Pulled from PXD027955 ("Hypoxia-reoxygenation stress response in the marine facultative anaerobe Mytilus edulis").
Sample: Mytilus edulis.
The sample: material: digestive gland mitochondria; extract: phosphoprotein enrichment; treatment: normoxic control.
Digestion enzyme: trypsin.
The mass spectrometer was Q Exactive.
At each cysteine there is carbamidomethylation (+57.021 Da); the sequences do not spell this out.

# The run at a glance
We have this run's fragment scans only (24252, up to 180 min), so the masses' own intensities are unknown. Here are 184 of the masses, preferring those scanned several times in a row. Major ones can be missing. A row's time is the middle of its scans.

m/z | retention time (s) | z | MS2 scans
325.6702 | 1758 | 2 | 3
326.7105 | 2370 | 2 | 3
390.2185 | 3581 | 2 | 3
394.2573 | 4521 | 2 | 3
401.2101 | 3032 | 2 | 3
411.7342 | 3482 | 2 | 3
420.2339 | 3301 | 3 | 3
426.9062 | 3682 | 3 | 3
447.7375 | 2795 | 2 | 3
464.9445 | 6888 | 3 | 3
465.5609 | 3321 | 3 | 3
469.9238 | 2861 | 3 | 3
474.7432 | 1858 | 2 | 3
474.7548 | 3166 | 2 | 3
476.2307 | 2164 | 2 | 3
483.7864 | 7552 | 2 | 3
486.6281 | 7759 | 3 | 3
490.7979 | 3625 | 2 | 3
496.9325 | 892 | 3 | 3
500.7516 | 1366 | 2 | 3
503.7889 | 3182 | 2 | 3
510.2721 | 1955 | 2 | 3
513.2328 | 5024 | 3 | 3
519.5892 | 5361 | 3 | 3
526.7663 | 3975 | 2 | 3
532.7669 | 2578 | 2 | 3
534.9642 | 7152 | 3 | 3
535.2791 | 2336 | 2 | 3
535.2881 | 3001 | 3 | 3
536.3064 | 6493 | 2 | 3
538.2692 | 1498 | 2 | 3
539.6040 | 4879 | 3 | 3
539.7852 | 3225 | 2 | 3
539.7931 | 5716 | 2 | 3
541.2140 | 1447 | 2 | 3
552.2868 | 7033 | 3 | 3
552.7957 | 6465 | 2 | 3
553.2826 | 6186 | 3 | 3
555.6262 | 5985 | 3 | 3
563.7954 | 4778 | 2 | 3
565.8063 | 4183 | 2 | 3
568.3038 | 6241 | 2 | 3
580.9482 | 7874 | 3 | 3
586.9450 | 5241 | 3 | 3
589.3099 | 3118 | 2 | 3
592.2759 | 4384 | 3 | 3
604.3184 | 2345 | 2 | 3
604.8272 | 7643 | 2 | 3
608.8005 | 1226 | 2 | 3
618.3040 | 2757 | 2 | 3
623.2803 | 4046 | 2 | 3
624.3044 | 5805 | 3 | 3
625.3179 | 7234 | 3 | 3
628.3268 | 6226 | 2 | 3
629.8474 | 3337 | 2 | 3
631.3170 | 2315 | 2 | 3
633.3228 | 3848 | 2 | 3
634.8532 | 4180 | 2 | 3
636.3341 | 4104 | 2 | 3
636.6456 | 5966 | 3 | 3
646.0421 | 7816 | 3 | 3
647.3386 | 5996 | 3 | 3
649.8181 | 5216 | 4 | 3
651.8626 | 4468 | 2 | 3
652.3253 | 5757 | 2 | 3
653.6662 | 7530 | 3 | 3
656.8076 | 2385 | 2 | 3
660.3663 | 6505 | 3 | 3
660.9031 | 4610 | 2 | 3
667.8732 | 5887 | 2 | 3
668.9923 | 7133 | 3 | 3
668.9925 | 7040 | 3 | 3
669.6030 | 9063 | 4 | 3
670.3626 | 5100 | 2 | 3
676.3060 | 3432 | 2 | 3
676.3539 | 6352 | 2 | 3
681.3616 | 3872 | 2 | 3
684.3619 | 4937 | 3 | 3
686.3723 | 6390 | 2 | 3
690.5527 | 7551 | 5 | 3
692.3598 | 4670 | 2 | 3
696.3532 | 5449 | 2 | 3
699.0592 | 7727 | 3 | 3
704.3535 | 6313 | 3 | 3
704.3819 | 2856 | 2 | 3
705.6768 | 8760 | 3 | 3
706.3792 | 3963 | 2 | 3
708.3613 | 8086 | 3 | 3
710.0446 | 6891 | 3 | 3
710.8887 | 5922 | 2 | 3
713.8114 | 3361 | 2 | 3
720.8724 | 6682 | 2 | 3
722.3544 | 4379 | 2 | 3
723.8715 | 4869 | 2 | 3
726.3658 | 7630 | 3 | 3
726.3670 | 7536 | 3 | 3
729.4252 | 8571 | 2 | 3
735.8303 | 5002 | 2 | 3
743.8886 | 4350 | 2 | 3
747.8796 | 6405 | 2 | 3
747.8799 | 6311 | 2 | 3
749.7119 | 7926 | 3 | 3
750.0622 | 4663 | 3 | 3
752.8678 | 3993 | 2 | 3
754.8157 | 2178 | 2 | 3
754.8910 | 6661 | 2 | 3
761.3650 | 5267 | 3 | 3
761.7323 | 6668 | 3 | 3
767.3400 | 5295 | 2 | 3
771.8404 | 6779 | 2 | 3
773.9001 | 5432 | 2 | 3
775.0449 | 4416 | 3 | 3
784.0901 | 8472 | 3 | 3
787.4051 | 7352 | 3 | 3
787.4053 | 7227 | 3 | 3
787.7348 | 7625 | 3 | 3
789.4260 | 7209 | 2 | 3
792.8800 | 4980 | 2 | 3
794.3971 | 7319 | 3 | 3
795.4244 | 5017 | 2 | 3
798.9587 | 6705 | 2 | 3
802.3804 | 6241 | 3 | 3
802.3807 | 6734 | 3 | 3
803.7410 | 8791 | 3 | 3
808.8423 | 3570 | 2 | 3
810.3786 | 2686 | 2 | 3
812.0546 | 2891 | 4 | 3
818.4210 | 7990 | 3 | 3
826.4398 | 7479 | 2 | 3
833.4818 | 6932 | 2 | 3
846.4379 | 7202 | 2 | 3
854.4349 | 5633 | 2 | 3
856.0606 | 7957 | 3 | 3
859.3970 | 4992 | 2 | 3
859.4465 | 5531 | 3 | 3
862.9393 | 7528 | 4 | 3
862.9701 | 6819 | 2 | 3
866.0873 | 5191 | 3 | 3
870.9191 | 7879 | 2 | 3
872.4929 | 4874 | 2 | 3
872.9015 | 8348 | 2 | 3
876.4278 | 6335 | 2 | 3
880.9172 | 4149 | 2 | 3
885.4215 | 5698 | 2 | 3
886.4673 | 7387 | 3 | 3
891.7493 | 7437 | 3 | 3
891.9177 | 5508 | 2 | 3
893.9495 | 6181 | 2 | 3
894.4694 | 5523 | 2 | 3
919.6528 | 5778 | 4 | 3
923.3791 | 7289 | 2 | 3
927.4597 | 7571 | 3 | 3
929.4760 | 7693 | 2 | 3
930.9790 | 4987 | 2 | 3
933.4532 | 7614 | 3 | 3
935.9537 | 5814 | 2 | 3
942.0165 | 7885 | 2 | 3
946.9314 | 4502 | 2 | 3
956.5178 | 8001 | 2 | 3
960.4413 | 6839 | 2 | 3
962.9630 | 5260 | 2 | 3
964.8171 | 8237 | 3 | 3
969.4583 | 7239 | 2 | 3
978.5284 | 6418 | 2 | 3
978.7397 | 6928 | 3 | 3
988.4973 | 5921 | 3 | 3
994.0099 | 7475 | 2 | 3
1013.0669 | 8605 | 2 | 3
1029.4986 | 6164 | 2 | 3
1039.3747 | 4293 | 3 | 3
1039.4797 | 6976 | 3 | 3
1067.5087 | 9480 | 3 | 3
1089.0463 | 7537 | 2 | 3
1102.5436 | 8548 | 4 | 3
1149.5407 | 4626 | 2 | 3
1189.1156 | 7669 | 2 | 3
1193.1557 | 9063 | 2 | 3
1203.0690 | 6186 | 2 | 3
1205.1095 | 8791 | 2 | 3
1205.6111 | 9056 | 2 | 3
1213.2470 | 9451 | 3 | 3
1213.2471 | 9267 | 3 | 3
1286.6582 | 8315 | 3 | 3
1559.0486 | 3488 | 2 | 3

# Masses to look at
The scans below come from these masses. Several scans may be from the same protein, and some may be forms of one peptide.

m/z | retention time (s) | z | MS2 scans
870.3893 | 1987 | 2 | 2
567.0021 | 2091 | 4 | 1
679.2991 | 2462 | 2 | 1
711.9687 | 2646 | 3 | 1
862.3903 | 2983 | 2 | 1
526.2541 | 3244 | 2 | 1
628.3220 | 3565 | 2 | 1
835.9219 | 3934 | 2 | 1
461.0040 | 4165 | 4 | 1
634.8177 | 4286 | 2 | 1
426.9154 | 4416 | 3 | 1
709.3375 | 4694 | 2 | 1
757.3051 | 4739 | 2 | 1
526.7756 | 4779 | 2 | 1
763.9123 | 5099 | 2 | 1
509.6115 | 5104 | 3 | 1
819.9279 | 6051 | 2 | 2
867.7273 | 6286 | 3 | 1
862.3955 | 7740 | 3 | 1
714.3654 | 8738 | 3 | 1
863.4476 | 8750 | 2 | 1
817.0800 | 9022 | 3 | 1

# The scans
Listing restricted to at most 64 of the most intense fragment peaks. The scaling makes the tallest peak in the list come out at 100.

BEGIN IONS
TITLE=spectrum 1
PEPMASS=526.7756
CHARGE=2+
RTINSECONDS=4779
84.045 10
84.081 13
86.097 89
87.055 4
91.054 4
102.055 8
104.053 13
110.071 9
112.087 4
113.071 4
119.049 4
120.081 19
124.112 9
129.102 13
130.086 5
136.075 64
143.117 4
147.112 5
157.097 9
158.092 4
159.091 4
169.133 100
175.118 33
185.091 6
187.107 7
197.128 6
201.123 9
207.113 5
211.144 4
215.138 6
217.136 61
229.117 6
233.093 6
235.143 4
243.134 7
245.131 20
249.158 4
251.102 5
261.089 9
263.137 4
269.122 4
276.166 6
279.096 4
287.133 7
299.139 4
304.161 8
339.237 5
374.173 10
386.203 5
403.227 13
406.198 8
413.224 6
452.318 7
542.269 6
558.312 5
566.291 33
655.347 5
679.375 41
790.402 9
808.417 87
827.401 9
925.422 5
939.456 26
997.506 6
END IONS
Leading candidate: LMELYVER
Confidence: 99%
Lower-ranked matches: none close
Peak identities: 84.045 = imm E-H2O, 86.097 = imm L/I, 102.055 = imm E, 104.053 = imm M, 112.087 = imm R-NH3, 136.075 = imm Y, 158.092 = y1-NH3+, 175.118 = y1+, 201.123 = VE-CO internal, 215.138 = EL-CO internal, 217.136 = a2+, 229.117 = VE internal, 233.093 = ME-CO internal, 235.143 = YV-CO internal, 243.134 = EL internal, 245.131 = b2+, 261.089 = ME internal, 263.137 = YV internal, 287.133 = y2-NH3+, 304.161 = y2+, 374.173 = b3+, 386.203 = y3-NH3+, 403.227 = y3+, 406.198 = ELY internal, 566.291 = y4+, 679.375 = y5+, 790.402 = y6-H2O+, 808.417 = y6+, 939.456 = y7+

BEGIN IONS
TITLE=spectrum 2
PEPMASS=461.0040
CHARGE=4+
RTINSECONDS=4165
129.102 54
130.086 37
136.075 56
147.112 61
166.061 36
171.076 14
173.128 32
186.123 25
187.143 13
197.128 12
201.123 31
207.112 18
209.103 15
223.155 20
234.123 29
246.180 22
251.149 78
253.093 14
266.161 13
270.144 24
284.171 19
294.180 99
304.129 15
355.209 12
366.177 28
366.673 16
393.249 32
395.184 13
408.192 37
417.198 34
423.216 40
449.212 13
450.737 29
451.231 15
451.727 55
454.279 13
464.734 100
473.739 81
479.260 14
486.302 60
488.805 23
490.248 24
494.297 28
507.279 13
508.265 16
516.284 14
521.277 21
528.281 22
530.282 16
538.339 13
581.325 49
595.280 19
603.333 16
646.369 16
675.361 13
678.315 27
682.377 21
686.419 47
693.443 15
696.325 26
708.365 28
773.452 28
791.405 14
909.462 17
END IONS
Leading candidate: IHDLTQHTIVTSTVFK at M+1
Confidence: 99%
Lower-ranked matches: none close
Peak identities: 129.102 = y1-H2O+, 130.086 = y1-NH3+, 147.112 = y1+, 173.128 = VT-CO internal, 197.128 = y3++, 201.123 = VT internal, 223.155 = a2+, 251.149 = b2+, 253.093 = HD internal, 294.180 = y2+, 366.177 = b3+, 393.249 = y3+, 423.216 = b7++, 464.734 = b8-H2O++, 473.739 = b8++, 479.260 = b4+, 494.297 = y4+, 516.284 = b14+++, 521.277 = b9-H2O++, 530.282 = b9++, 581.325 = y5+, 682.377 = y6+, 708.365 = b6+

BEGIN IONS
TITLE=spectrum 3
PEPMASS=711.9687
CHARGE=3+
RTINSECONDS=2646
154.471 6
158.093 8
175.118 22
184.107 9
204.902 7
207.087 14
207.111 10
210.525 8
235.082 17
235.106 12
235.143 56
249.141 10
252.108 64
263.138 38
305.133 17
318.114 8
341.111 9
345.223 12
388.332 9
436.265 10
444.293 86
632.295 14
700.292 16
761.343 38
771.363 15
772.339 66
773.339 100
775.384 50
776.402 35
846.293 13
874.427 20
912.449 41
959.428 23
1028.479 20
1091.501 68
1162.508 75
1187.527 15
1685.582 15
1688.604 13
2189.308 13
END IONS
Leading candidate: HNAYMTNNCDHSEDVGIR at M+1
Confidence: 90%
Lower-ranked matches: none close
Peak identities: 158.093 = y1-NH3+, 175.118 = y1+, 235.082 = b2-NH3+, 252.108 = b2+, 305.133 = b3-H2O+, 345.223 = y3+, 444.293 = y4+, 775.384 = y7+, 912.449 = y8+

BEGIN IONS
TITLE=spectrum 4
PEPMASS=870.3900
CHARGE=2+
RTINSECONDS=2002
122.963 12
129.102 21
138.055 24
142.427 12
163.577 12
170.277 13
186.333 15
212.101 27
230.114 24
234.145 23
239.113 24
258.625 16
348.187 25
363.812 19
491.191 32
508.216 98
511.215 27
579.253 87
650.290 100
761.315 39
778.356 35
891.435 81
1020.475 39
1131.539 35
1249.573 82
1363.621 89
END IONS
Leading candidate: ASAM[Oxidation]NTQELQAACNSK
Confidence: 99%
Lower-ranked matches: none close
Peak identities: 129.102 = y1-H2O+, 212.101 = b3-H2O+, 230.114 = b3+, 234.145 = y2+, 348.187 = y3+, 491.191 = b5+, 508.216 = y4+, 579.253 = y5+, 650.290 = y6+, 761.315 = y7-NH3+, 778.356 = y7+, 891.435 = y8+, 1020.475 = y9+, 1249.573 = y11+, 1363.621 = y12+

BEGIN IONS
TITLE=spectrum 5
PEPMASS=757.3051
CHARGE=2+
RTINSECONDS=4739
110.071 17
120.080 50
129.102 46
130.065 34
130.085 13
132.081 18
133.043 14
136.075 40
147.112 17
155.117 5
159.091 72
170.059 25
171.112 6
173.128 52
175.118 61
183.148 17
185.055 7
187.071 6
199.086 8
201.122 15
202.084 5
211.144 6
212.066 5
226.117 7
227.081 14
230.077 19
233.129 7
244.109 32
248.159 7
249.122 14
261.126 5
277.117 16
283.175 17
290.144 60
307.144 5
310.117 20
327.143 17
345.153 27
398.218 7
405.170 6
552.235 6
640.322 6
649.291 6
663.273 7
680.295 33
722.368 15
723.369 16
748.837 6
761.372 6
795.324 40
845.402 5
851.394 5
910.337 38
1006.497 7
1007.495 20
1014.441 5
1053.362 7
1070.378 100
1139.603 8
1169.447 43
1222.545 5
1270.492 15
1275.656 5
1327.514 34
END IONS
Leading candidate: WGTVCDDQFDDR
Confidence: 99%
Lower-ranked matches: none close
Peak identities: 120.080 = imm F, 133.043 = imm C(cam), 159.091 = imm W, 173.128 = TV-CO internal, 175.118 = y1+, 201.122 = TV internal, 244.109 = b2+, 290.144 = y2+, 327.143 = b3-H2O+, 345.153 = b3+, 405.170 = y3+, 552.235 = y4+, 663.273 = y5-NH3+, 680.295 = y5+, 795.324 = y6+, 1070.378 = y8+, 1169.447 = y9+, 1270.492 = y10+, 1327.514 = y11+

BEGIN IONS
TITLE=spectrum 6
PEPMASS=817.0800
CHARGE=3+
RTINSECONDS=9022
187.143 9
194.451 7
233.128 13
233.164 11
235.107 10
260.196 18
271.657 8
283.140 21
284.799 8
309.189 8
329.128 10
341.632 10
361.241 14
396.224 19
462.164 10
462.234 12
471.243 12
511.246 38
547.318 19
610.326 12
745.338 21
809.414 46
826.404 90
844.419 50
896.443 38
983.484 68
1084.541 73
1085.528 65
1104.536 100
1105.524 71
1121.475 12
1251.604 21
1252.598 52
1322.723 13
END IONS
Leading candidate: VPGQIDFSPYFLTSSFDWTIK at M+1
Confidence: 99%
Lower-ranked matches: none close
Peak identities: 235.107 = FS internal, 260.196 = y2+, 283.140 = PGQ internal, 361.241 = y3+, 396.224 = PGQI internal, 547.318 = y4+, 610.326 = b6+, 809.414 = y6+, 826.404 = b8-H2O+, 844.419 = b8+, 896.443 = y7+, 983.484 = y8+, 1084.541 = y9+, 1104.536 = b10+, 1251.604 = b11+, 1252.598 = b11+ iso1

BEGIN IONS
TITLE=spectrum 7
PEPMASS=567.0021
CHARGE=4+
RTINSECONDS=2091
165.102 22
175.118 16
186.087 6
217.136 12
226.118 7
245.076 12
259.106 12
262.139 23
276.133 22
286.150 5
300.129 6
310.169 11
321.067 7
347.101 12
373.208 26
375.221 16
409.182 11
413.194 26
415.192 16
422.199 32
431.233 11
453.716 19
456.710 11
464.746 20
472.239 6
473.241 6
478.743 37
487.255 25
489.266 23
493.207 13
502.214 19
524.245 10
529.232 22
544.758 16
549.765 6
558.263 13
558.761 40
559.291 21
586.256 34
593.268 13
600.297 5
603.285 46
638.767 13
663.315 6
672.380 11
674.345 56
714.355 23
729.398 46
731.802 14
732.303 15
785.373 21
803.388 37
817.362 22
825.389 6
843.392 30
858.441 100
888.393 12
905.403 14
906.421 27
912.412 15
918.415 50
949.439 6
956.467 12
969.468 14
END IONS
Leading candidate: REENGKEICCADEGQNLDK
Confidence: 99%
Lower-ranked matches: none close
Peak identities: 186.087 = GQ internal, 245.076 = DE internal, 262.139 = y2+, 286.150 = b2+, 300.129 = GQN internal, 321.067 = CC internal, 347.101 = CAD internal, 375.221 = y3+, 413.194 = b7-H2O++, 415.192 = b3+, 422.199 = b7++, 472.239 = y4-NH3+, 478.743 = b8++, 489.266 = y4+, 529.232 = b4+, 558.263 = a5+, 558.761 = b9++, 586.256 = b5+, 600.297 = y5-NH3+, 638.767 = b10++, 674.345 = y6+, 714.355 = b6+, 731.802 = b12++, 732.303 = b12++ iso1, 785.373 = y7-H2O+, 803.388 = y7+, 825.389 = b7-H2O+, 843.392 = b7+, 918.415 = y8+, 956.467 = b8+

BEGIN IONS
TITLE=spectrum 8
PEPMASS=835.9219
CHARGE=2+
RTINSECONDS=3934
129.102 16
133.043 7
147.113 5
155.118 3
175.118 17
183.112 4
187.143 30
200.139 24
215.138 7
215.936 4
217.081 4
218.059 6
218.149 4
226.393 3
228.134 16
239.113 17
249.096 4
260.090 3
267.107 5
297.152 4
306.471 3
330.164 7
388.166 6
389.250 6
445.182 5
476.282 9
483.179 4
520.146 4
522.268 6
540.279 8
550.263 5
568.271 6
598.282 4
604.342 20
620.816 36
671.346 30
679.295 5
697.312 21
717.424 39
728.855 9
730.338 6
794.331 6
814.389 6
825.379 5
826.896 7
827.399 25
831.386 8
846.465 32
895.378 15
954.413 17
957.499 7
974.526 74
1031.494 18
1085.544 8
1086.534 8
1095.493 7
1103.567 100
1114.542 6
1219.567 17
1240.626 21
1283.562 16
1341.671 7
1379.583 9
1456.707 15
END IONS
Leading candidate: TIDTHEQEIQSLTR
Confidence: 99%
Lower-ranked matches: none close
Peak identities: 175.118 = y1+, 187.143 = a2+, 215.138 = b2+, 217.081 = DT internal, 239.113 = TH internal, 249.096 = HE-H2O internal, 267.107 = HE internal, 330.164 = b3+, 389.250 = y3+, 476.282 = y4+, 483.179 = DTHE internal, 540.279 = a5+, 550.263 = b5-H2O+, 568.271 = b5+, 598.282 = b10++, 604.342 = y5+, 620.816 = y10++, 671.346 = y11++, 697.312 = b6+, 717.424 = y6+, 728.855 = y12++, 825.379 = b7+, 827.399 = precursor-NH3++, 846.465 = y7+, 954.413 = b8+, 957.499 = y8-NH3+, 974.526 = y8+, 1086.534 = y9-NH3+, 1103.567 = y9+, 1240.626 = y10+, 1341.671 = y11+, 1456.707 = y12+

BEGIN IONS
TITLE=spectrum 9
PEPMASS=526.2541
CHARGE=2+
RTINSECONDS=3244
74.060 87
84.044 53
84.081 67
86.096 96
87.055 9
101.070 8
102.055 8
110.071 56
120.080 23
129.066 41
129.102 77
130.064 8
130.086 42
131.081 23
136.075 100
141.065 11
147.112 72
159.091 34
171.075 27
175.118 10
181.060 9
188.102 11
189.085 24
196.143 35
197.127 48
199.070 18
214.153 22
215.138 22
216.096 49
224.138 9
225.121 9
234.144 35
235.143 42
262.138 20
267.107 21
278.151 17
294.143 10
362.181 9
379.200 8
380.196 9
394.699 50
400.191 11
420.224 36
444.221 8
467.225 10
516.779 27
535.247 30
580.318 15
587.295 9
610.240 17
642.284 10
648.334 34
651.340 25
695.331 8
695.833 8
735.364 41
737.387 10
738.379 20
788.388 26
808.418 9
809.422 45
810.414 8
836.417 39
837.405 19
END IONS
Leading candidate: TNTSLDWSK
Confidence: 99%
Lower-ranked matches: none close
Peak identities: 74.060 = a1+, 84.081 = imm K-NH3, 86.096 = imm L/I, 87.055 = imm N, 129.102 = y1-H2O+, 130.086 = y1-NH3+, 147.112 = y1+, 159.091 = imm W, 188.102 = a2+, 199.070 = b2-NH3+, 216.096 = b2+, 234.144 = y2+, 420.224 = y3+, 535.247 = y4+, 648.334 = y5+, 735.364 = y6+, 836.417 = y7+

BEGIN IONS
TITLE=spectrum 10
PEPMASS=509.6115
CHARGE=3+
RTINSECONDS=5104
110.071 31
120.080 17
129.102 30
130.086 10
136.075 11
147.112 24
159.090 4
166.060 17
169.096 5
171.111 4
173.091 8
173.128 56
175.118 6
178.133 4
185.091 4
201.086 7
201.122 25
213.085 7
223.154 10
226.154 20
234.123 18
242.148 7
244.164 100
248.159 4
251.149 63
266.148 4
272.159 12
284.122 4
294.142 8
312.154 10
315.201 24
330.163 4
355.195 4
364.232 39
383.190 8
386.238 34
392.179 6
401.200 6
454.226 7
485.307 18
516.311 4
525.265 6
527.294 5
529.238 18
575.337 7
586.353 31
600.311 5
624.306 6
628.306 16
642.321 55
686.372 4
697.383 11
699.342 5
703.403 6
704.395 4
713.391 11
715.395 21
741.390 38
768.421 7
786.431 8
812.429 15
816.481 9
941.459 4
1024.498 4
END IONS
Leading candidate: IHLYDVAETVAAPK
Confidence: 99%
Lower-ranked matches: none close
Peak identities: 110.071 = imm H, 129.102 = y1-H2O+, 130.086 = y1-NH3+, 136.075 = imm Y, 147.112 = y1+, 169.096 = AP internal, 171.111 = VA internal, 173.091 = AE-CO internal, 173.128 = TV-CO internal, 201.086 = AE internal, 201.122 = TV internal, 223.154 = a2+, 226.154 = y2-H2O+, 242.148 = VAA internal, 244.164 = y2+, 251.149 = b2+, 272.159 = TVA internal, 312.154 = ETV-H2O internal, 315.201 = y3+, 330.163 = ETV internal, 364.232 = b3+, 386.238 = y4+, 392.179 = LYD internal, 401.200 = VAET internal, 485.307 = y5+, 527.294 = b4+, 529.238 = HLYD internal, 586.353 = y6+, 624.306 = b5-H2O+, 642.321 = b5+, 697.383 = y7-H2O+, 713.391 = a6+, 715.395 = y7+, 741.390 = b6+, 768.421 = y8-H2O+, 786.431 = y8+, 812.429 = b7+, 1024.498 = b9-H2O+

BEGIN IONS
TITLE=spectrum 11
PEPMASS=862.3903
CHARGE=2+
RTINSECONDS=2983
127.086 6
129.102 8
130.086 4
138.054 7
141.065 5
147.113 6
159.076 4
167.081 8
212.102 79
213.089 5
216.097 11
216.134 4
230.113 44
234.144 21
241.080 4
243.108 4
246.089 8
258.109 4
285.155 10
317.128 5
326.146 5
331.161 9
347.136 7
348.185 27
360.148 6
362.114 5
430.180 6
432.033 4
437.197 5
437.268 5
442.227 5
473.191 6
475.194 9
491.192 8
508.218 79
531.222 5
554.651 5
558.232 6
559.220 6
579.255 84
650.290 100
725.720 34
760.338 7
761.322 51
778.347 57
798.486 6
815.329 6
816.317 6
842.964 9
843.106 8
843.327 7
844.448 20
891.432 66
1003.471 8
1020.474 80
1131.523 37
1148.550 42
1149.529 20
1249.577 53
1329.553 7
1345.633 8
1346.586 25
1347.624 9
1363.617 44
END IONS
Against scan 4, this peptide measures about 16.00 Da lighter. Shared peaks include that scan's y4+, y5+, y6+, y7+, y8+, y9+, y11+ and y12+. Moved by the same mass: scan 4's b5+ to 475.194.
Leading candidate: ASAMNTQELQAACNSK
Confidence: 99%
Lower-ranked matches: none close
Peak identities: 129.102 = y1-H2O+, 130.086 = y1-NH3+, 141.065 = b2-H2O+, 147.113 = y1+, 159.076 = b2+, 212.102 = b3-H2O+, 216.097 = NT internal, 216.134 = y2-H2O+, 230.113 = b3+, 234.144 = y2+, 246.089 = MN internal, 258.109 = QE internal, 317.128 = AMN internal, 331.161 = y3-NH3+, 347.136 = MNT internal, 348.185 = y3+, 362.114 = CNS internal, 442.227 = ELQA internal, 475.194 = b5+, 491.192 = y4-NH3+, 508.218 = y4+, 558.232 = b6-H2O+, 559.220 = b6-NH3+, 579.255 = y5+, 650.290 = y6+, 760.338 = y7-H2O+, 761.322 = y7-NH3+, 778.347 = y7+, 815.329 = b8-H2O+, 816.317 = b8-NH3+, 891.432 = y8+, 1020.474 = y9+, 1249.577 = y11+, 1346.586 = y12-NH3+, 1363.617 = y12+

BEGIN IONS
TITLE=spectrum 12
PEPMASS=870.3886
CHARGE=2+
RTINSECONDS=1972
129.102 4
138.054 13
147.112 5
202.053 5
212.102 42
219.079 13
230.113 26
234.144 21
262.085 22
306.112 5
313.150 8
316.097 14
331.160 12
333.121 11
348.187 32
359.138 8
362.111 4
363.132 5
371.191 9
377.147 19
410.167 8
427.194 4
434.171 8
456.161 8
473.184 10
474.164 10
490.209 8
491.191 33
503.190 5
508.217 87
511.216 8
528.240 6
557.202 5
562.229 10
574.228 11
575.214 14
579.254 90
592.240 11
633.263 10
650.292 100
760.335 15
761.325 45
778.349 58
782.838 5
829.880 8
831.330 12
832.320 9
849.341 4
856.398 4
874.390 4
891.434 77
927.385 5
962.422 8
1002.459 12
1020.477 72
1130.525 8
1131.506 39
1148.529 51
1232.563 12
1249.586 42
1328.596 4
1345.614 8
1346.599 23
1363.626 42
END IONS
The same precursor as scan 4. Shared peaks include that scan's y4+, y5+, y6+, y7+, y8+, y9+, y11+ and y12+.
Leading candidate: ASAM[Oxidation]NTQELQAACNSK
Confidence: 99%
Lower-ranked matches: none close
Peak identities: 129.102 = y1-H2O+, 147.112 = y1+, 212.102 = b3-H2O+, 219.079 = AM[Oxidation] internal, 230.113 = b3+, 234.144 = y2+, 262.085 = M[Oxidation]N internal, 306.112 = SAM[Oxidation] internal, 313.150 = b4-CH4SO+, 331.160 = y3-NH3+, 333.121 = AM[Oxidation]N internal, 348.187 = y3+, 359.138 = b4-H2O+, 362.111 = CNS internal, 363.132 = M[Oxidation]NT internal, 371.191 = QEL internal, 377.147 = b4+, 427.194 = b5-CH4SO+, 434.171 = AM[Oxidation]NT internal, 473.184 = b5-H2O+, 474.164 = b5-NH3+, 490.209 = y4-H2O+, 491.191 = b5+, 508.217 = y4+, 528.240 = b6-CH4SO+, 562.229 = y5-NH3+, 574.228 = b6-H2O+, 575.214 = b6-NH3+, 579.254 = y5+, 592.240 = b6+, 633.263 = y6-NH3+, 650.292 = y6+, 760.335 = y7-H2O+, 761.325 = y7-NH3+, 778.349 = y7+, 782.838 = y14-NH3++, 831.330 = b8-H2O+, 832.320 = b8-NH3+, 849.341 = b8+, 891.434 = y8+, 962.422 = b9+, 1002.459 = y9-H2O+, 1020.477 = y9+, 1130.525 = y10-H2O+, 1131.506 = y10-NH3+, 1148.529 = y10+, 1232.563 = b12+, 1249.586 = y11+, 1328.596 = b13-CH4SO+, 1345.614 = y12-H2O+, 1346.599 = y12-NH3+, 1363.626 = y12+

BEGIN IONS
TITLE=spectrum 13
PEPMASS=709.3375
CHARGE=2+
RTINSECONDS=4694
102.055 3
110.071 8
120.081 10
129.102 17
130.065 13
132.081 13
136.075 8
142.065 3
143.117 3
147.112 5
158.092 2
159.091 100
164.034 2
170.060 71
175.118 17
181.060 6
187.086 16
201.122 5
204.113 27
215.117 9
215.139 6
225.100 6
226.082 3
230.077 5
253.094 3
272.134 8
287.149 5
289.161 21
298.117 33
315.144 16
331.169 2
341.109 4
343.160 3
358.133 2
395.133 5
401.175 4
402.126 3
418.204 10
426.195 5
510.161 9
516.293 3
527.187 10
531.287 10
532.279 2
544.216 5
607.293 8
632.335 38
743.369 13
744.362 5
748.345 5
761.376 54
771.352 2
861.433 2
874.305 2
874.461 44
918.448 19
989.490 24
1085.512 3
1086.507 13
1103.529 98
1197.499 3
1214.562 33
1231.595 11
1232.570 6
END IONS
Leading candidate: WQNN[Deamidated]IETLENR
Confidence: 99%
Lower-ranked matches: none close
Peak identities: 102.055 = imm E, 158.092 = y1-NH3+, 159.091 = imm W, 175.118 = y1+, 215.139 = TL internal, 230.077 = NN[Deamidated] internal, 272.134 = y2-NH3+, 287.149 = a2+, 289.161 = y2+, 298.117 = b2-NH3+, 315.144 = b2+, 343.160 = NN[Deamidated]I internal, 358.133 = QNN[Deamidated] internal, 401.175 = y3-NH3+, 418.204 = y3+, 527.187 = b4-NH3+, 531.287 = y4+, 544.216 = b4+, 607.293 = y10-H2O++, 632.335 = y5+, 743.369 = y6-H2O+, 761.376 = y6+, 874.461 = y7+, 989.490 = y8+, 1085.512 = y9-H2O+, 1086.507 = y9-NH3+, 1103.529 = y9+, 1214.562 = y10-NH3+, 1231.595 = y10+

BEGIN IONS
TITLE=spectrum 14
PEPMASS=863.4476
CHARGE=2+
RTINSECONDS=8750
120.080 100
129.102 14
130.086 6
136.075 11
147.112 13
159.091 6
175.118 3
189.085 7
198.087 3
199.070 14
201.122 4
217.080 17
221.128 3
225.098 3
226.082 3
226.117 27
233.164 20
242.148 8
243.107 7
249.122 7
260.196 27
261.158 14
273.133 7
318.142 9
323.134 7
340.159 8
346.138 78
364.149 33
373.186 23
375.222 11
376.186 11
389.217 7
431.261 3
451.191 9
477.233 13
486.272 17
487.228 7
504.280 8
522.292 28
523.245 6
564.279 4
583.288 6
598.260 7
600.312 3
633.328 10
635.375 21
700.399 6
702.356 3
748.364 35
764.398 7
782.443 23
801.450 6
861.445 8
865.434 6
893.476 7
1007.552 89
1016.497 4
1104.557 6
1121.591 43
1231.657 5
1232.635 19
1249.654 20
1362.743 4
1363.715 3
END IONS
Leading candidate: DTFLQNPQFLFDIK
Confidence: 99%
Lower-ranked matches: none close
Peak identities: 120.080 = imm F, 129.102 = y1-H2O+, 130.086 = y1-NH3+, 147.112 = y1+, 189.085 = a2+, 199.070 = b2-H2O+, 217.080 = b2+, 221.128 = TF-CO internal, 226.117 = PQ internal, 233.164 = FL-CO internal, 242.148 = LQ internal, 243.107 = QN internal, 249.122 = TF internal, 260.196 = y2+, 261.158 = FL internal, 340.159 = QNP internal, 346.138 = b3-H2O+, 364.149 = b3+, 373.186 = PQF internal, 375.222 = y3+, 376.186 = LFD internal, 389.217 = FLQ internal, 477.233 = b4+, 486.272 = PQFL internal, 487.228 = NPQF internal, 504.280 = y8++, 522.292 = y4+, 635.375 = y5+, 748.364 = PQFLFD internal, 782.443 = y6+, 893.476 = y7-NH3+, 1007.552 = y8+, 1121.591 = y9+, 1232.635 = y10-NH3+, 1249.654 = y10+, 1362.743 = y11+

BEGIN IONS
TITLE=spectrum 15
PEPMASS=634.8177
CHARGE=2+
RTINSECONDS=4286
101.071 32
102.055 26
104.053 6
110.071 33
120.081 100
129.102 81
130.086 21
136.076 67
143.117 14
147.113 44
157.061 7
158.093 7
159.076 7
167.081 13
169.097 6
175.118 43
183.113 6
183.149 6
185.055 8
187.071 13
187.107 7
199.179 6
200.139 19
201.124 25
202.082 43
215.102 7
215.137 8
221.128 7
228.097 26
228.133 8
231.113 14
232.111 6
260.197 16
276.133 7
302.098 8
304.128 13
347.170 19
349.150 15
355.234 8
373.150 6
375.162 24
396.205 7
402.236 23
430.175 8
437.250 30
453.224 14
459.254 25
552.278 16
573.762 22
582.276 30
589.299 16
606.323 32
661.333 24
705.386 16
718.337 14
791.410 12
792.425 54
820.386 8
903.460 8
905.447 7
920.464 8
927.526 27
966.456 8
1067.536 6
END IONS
Leading candidate: SNFQSVFGPSAK
Confidence: 99%
Lower-ranked matches: none close
Peak identities: 101.071 = imm Q, 120.081 = imm F, 129.102 = y1-H2O+, 130.086 = y1-NH3+, 147.113 = y1+, 185.055 = b2-NH3+, 200.139 = y2-H2O+, 201.124 = y2-NH3+, 202.082 = b2+, 349.150 = b3+, 402.236 = y4+, 459.254 = y5+, 589.299 = y6-NH3+, 606.323 = y6+, 705.386 = y7+, 792.425 = y8+, 903.460 = y9-NH3+

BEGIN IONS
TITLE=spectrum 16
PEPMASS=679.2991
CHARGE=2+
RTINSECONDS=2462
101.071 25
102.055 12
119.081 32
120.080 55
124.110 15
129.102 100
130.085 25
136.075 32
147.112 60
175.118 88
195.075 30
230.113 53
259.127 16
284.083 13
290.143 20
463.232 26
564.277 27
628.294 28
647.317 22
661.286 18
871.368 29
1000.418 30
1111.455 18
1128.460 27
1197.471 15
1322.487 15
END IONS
Leading candidate: TQQECFTCGVK
Confidence: 99%
Lower-ranked matches: none close
Peak identities: 101.071 = imm Q, 102.055 = imm E, 120.080 = imm F, 129.102 = y1-H2O+, 130.085 = y1-NH3+, 147.112 = y1+, 230.113 = b2+, 463.232 = y4+, 564.277 = y5+, 871.368 = y7+, 1000.418 = y8+, 1111.455 = y9-NH3+, 1128.460 = y9+

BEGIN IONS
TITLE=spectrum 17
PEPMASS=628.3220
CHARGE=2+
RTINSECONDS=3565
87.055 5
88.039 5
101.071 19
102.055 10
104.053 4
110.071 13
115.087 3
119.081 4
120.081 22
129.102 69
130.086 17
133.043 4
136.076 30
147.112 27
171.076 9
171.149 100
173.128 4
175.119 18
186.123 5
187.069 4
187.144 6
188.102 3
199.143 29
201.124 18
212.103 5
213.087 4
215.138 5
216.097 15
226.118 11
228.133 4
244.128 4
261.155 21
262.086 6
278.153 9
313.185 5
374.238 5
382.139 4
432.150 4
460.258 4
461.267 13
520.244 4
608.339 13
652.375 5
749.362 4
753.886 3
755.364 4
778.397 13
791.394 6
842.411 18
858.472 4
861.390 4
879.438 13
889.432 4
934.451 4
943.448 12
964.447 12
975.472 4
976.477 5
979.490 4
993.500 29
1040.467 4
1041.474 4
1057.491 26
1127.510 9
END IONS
Leading candidate: VVNTSM[Oxidation]FSINK
Confidence: 99%
Lower-ranked matches: none close
Peak identities: 87.055 = imm N, 104.053 = imm M, 120.081 = imm F, 129.102 = y1-H2O+, 130.086 = y1-NH3+, 147.112 = y1+, 171.149 = a2+, 173.128 = SI-CO internal, 188.102 = NT-CO internal, 199.143 = b2+, 201.124 = SI internal, 216.097 = NT internal, 228.133 = IN internal, 244.128 = y2-NH3+, 261.155 = y2+, 313.185 = b3+, 374.238 = y3+, 382.139 = SM[Oxidation]F internal, 461.267 = y4+, 520.244 = y9-H2O++, 608.339 = y5+, 755.364 = y6+, 842.411 = y7+, 943.448 = y8+, 993.500 = y9-CH4SO+, 1040.467 = y9-NH3+, 1041.474 = y9-NH3+ iso1, 1057.491 = y9+

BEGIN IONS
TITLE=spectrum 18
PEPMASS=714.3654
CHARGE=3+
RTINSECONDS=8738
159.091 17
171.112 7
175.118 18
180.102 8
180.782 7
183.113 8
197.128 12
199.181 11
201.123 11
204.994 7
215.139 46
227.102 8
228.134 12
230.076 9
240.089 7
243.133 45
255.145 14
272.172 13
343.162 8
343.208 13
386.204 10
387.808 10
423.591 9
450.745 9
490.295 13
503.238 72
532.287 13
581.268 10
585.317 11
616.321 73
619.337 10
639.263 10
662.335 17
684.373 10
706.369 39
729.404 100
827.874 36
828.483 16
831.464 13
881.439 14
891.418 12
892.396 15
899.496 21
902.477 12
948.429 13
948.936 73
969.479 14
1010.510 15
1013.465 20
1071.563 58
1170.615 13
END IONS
Leading candidate: DNGWLGGSLAVGDAVLICAPR
Confidence: 99%
Lower-ranked matches: none close
Peak identities: 159.091 = imm W, 171.112 = LG internal, 175.118 = y1+, 183.113 = SL-H2O internal, 201.123 = SL internal, 228.134 = LGG internal, 230.076 = b2+, 255.145 = y2-NH3+, 272.172 = y2+, 343.162 = AVGD internal, 343.208 = y3+, 503.238 = y4+, 616.321 = y5+, 729.404 = y6+, 828.483 = y7+, 1071.563 = y10+, 1170.615 = y11+

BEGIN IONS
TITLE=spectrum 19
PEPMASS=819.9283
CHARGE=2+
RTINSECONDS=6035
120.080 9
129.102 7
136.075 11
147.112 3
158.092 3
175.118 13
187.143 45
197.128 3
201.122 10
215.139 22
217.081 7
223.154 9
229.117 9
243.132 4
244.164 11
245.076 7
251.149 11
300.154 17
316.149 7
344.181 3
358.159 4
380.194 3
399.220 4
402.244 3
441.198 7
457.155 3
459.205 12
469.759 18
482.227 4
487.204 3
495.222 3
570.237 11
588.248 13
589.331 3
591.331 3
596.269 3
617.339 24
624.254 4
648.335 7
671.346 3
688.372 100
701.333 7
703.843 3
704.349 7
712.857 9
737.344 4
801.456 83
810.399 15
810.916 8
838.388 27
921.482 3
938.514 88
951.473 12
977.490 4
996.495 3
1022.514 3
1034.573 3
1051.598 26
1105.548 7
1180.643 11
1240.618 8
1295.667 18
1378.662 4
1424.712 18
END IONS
Leading candidate: TLEDELHIATNNLR
Confidence: 99%
Lower-ranked matches: none close
Peak identities: 158.092 = y1-NH3+, 175.118 = y1+, 187.143 = a2+, 197.128 = b2-H2O+, 215.139 = b2+, 217.081 = ED-CO internal, 223.154 = LH-CO internal, 243.132 = LE internal, 245.076 = ED internal, 251.149 = LH internal, 344.181 = b3+, 358.159 = LED internal, 380.194 = ELH internal, 402.244 = y3+, 441.198 = b4-H2O+, 459.205 = b4+, 469.759 = y8++, 487.204 = LEDE internal, 495.222 = DELH internal, 570.237 = b5-H2O+, 588.248 = b5+, 617.339 = y5+, 648.335 = y11++, 671.346 = y6-NH3+, 688.372 = y6+, 701.333 = b6+, 703.843 = y12-H2O++, 704.349 = y12-NH3++, 712.857 = y12++, 801.456 = y7+, 810.399 = a7+, 810.916 = precursor-H2O++, 838.388 = b7+, 921.482 = y8-NH3+, 938.514 = y8+, 951.473 = b8+, 1022.514 = b9+, 1034.573 = y9-NH3+, 1051.598 = y9+, 1105.548 = b10-H2O+, 1180.643 = y10+, 1295.667 = y11+, 1424.712 = y12+

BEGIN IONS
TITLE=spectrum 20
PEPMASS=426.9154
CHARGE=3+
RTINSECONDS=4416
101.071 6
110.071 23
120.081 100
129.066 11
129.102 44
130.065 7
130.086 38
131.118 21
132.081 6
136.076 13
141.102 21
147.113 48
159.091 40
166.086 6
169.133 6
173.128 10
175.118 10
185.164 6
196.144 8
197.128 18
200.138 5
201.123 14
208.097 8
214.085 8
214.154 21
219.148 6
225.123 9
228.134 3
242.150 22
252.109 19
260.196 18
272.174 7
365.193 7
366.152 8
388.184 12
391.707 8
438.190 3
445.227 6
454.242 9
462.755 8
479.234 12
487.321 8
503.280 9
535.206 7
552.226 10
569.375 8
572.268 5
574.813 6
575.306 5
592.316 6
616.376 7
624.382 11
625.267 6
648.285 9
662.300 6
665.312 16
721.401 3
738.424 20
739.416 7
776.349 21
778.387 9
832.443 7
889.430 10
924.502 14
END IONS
Leading candidate: IQIWNHNILK
Confidence: 99%
Lower-ranked matches: none close
Peak identities: 101.071 = imm Q, 110.071 = imm H, 129.102 = y1-H2O+, 130.086 = y1-NH3+, 147.113 = y1+, 159.091 = imm W, 214.154 = a2+, 225.123 = b2-NH3+, 242.150 = b2+, 260.196 = y2+, 365.193 = HNI internal, 366.152 = NHN internal, 438.190 = WNH internal, 454.242 = y7-NH3++, 462.755 = y7++, 479.234 = NHNI internal, 487.321 = y4+, 552.226 = WNHN internal, 574.813 = y9-NH3++, 624.382 = y5+, 721.401 = y6-NH3+, 738.424 = y6+, 889.430 = b7-NH3+, 924.502 = y7+

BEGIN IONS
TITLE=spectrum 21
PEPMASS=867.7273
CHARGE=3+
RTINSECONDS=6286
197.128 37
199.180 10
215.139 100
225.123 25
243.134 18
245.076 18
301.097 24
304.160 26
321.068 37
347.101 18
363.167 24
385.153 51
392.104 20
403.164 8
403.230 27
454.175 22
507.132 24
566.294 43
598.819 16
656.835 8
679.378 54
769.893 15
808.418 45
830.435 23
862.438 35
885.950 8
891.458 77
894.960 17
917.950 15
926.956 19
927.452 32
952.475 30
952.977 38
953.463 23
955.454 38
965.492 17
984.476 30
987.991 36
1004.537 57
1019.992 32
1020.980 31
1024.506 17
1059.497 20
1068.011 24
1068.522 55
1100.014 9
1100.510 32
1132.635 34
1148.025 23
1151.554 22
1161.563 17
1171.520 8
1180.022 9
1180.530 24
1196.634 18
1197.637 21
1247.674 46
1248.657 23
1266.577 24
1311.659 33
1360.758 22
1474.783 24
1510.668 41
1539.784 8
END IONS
Against scan 1, the neutral mass is about 1548.62 Da heavier. Shared peaks include scan 1's y2+, y3+, y4+, y5+ and y6+.
Leading candidate: EICCADEGQNLDKLM[Oxidation]ELYVER
Confidence: 99%
Lower-ranked matches: none close
Peak identities: 215.139 = a2+, 225.123 = b2-H2O+, 243.134 = b2+, 245.076 = DE internal, 304.160 = y2+, 321.068 = CC internal, 347.101 = CAD internal, 385.153 = b3-H2O+, 392.104 = CCA internal, 403.164 = b3+, 403.230 = y3+, 507.132 = CCAD internal, 566.294 = y4+, 598.819 = y9++, 679.378 = y5+, 769.893 = y12++, 808.418 = y6+, 830.435 = y14-CH4SO++, 862.438 = y14++, 891.458 = y7-CH4SO+, 894.960 = y15-CH4SO++, 917.950 = y15-H2O++, 926.956 = y15++, 927.452 = y15++ iso1, 952.475 = y16-CH4SO++, 952.977 = y16-CH4SO++ iso1, 955.454 = y7+, 984.476 = y16++, 987.991 = y17-CH4SO++, 1004.537 = y8-CH4SO+, 1019.992 = y17++, 1068.011 = y18-CH4SO++, 1100.014 = y18++, 1132.635 = y9-CH4SO+, 1148.025 = y19-CH4SO++, 1171.520 = y19-NH3++, 1180.022 = y19++, 1180.530 = y19++ iso1, 1196.634 = y9+, 1197.637 = y9+ iso1, 1311.659 = y10+, 1474.783 = y12-CH4SO+

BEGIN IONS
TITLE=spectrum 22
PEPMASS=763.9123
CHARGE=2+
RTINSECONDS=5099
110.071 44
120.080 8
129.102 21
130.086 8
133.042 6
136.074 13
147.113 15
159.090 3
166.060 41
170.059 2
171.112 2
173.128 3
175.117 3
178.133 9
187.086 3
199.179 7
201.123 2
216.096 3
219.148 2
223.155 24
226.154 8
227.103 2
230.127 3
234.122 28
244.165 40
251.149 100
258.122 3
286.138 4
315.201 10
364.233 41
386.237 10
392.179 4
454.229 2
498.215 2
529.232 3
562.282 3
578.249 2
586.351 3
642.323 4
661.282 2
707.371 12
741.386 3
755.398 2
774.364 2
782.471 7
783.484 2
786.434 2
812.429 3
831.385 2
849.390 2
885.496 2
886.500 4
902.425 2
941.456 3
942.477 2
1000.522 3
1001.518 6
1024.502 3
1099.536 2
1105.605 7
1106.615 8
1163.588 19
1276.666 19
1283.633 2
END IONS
Same neutral mass as scan 10, in a different charge state and at about the same time. Shared peaks include that scan's b6+, b7+, y1+, y2+, y3+, y4+, y6+ and y8+.
Leading candidate: IHLYDVAETVAAPK
Confidence: 99%
Lower-ranked matches: none close
Peak identities: 110.071 = imm H, 129.102 = y1-H2O+, 130.086 = y1-NH3+, 136.074 = imm Y, 147.113 = y1+, 171.112 = VA internal, 173.128 = TV-CO internal, 201.123 = TV internal, 223.155 = a2+, 226.154 = y2-H2O+, 244.165 = y2+, 251.149 = b2+, 286.138 = DVA internal, 315.201 = y3+, 364.233 = b3+, 386.237 = y4+, 392.179 = LYD internal, 562.282 = b10-H2O++, 586.351 = y6+, 642.323 = b5+, 707.371 = y13++, 741.386 = b6+, 755.398 = precursor-NH3++, 786.434 = y8+, 812.429 = b7+, 885.496 = y9+, 941.456 = b8+, 1000.522 = y10+, 1024.502 = b9-H2O+, 1163.588 = y11+, 1276.666 = y12+

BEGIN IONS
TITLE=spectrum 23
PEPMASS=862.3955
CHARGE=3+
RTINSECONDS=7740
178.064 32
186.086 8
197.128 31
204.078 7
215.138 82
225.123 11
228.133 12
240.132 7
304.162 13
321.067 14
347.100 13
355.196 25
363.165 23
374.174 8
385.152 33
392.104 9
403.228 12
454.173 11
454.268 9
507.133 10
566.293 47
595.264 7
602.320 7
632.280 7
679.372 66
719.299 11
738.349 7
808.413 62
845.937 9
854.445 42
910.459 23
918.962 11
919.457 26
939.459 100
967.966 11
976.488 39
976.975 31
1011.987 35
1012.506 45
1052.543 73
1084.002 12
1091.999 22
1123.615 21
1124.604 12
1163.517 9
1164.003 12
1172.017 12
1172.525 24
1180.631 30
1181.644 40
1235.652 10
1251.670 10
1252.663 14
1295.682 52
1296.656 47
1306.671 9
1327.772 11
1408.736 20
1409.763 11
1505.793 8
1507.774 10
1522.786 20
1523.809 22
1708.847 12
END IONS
Relative to scan 21, the neutral mass is about 16.00 Da lighter. The peaks in common include scan 21's y2+, y3+, y4+, y5+ and y6+. Shifted by that mass, divided by the ion's charge: scan 21's y7+ to 939.459, y9+ to 1180.631, y10+ to 1295.682, y14++ to 854.445, y15++ to 918.962.
Leading candidate: EICCADEGQNLDKLMELYVER
Confidence: 99%
Lower-ranked matches: none close
Peak identities: 186.086 = GQ internal, 215.138 = a2+, 225.123 = b2-H2O+, 228.133 = NL internal, 304.162 = y2+, 321.067 = CC internal, 347.100 = CAD internal, 374.174 = LME internal, 385.152 = b3-H2O+, 392.104 = CCA internal, 403.228 = y3+, 507.133 = CCAD internal, 566.293 = y4+, 679.372 = y5+, 808.413 = y6+, 845.937 = y14-NH3++, 854.445 = y14++, 910.459 = y15-NH3++, 918.962 = y15++, 939.459 = y7+, 967.966 = y16-NH3++, 976.488 = y16++, 1011.987 = y17++, 1052.543 = y8+, 1091.999 = y18++, 1163.517 = y19-NH3++, 1172.017 = y19++, 1172.525 = y19++ iso1, 1180.631 = y9+, 1181.644 = y9+ iso1, 1295.682 = y10+, 1408.736 = y11+, 1505.793 = y12-NH3+, 1522.786 = y12+

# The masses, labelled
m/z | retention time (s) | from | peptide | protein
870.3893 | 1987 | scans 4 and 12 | ASAM[Oxidation]NTQELQAACNSK | a variant or close relative of TNFSF10 (A0A8S3PV99)
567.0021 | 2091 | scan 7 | REENGKEICCADEGQNLDK | TNFSF10 (A0A8S3PV99)
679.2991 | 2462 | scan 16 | TQQECFTCGVK | Ubiquitin carboxyl-terminal hydrolase (A0A8S3VL76)
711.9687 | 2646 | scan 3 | HNAYMTNNCDHSEDVGIR at M+1 | DMBT1 (A0A8S3TWH2)
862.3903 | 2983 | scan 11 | ASAMNTQELQAACNSK | a variant or close relative of TNFSF10 (A0A8S3PV99)
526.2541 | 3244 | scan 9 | TNTSLDWSK | DYNC1I (A0A8S3T6Y6)
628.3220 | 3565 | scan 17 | VVNTSM[Oxidation]FSINK | CAPN5 (A0A8S3U057)
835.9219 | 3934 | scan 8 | TIDTHEQEIQSLTR | Tropomyosin (A0A8S3V3P1)
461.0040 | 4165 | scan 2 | IHDLTQHTIVTSTVFK at M+1 | CAPN5 (A0A8S3U057)
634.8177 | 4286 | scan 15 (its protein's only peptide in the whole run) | SNFQSVFGPSAK | GPR158 (A0A8S3TJS3) (rests on one peptide)
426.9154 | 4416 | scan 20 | IQIWNHNILK | CAPN5 (A0A8S3U057)
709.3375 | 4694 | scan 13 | WQNN[Deamidated]IETLENR | Uncharacterized protein (A0A8S3USZ6)
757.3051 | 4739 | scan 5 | WGTVCDDQFDDR | DMBT1 (A0A8S3TWH2)
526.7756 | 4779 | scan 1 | LMELYVER | TNFSF10 (A0A8S3PV99)
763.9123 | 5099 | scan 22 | IHLYDVAETVAAPK | DYNC1I (A0A8S3T6Y6)
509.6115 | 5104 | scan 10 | IHLYDVAETVAAPK | DYNC1I (A0A8S3T6Y6)
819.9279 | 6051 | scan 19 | TLEDELHIATNNLR | Tropomyosin (A0A8S3V3P1)
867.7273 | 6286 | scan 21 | EICCADEGQNLDKLM[Oxidation]ELYVER | TNFSF10 (A0A8S3PV99)
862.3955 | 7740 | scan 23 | EICCADEGQNLDKLMELYVER | TNFSF10 (A0A8S3PV99)
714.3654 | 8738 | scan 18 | DNGWLGGSLAVGDAVLICAPR | Uncharacterized protein (A0A8S3USZ6)
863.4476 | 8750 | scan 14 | DTFLQNPQFLFDIK | CAPN5 (A0A8S3U057)
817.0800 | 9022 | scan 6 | VPGQIDFSPYFLTSSFDWTIK at M+1 | DYNC1I (A0A8S3T6Y6)

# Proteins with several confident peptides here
- Scans 1, 4, 7, 11, 12, 21 and 23: 4 peptides of TNFSF10 (MEDL_3071, A0A8S3PV99) or of its close relatives.
- Scans 2, 14, 17 and 20: 4 peptides of CAPN5 (MEDL_49413, A0A8S3U057). These scans cover residues 829-839, 864-877, 918-933 and 1061-1070 of its 1122 residues.
- Scans 3 and 5: 2 peptides of DMBT1 (MEDL_47345, A0A8S3TWH2). These scans cover residues 363-374 and 535-552 of its 802 residues.
- Scans 6, 9, 10 and 22: 3 peptides of DYNC1I (MEDL_37936, A0A8S3T6Y6). These scans cover residues 301-309, 516-536 and 623-636 of its 672 residues.
- Scans 8 and 19: 2 peptides of Tropomyosin (MEDL_61074, A0A8S3V3P1). These scans cover residues 44-57 and 159-172 of its 294 residues.
- Scans 13 and 18: 2 peptides of Uncharacterized protein (MEDL_60557, A0A8S3USZ6). These scans cover residues 28-59 of its 657 residues.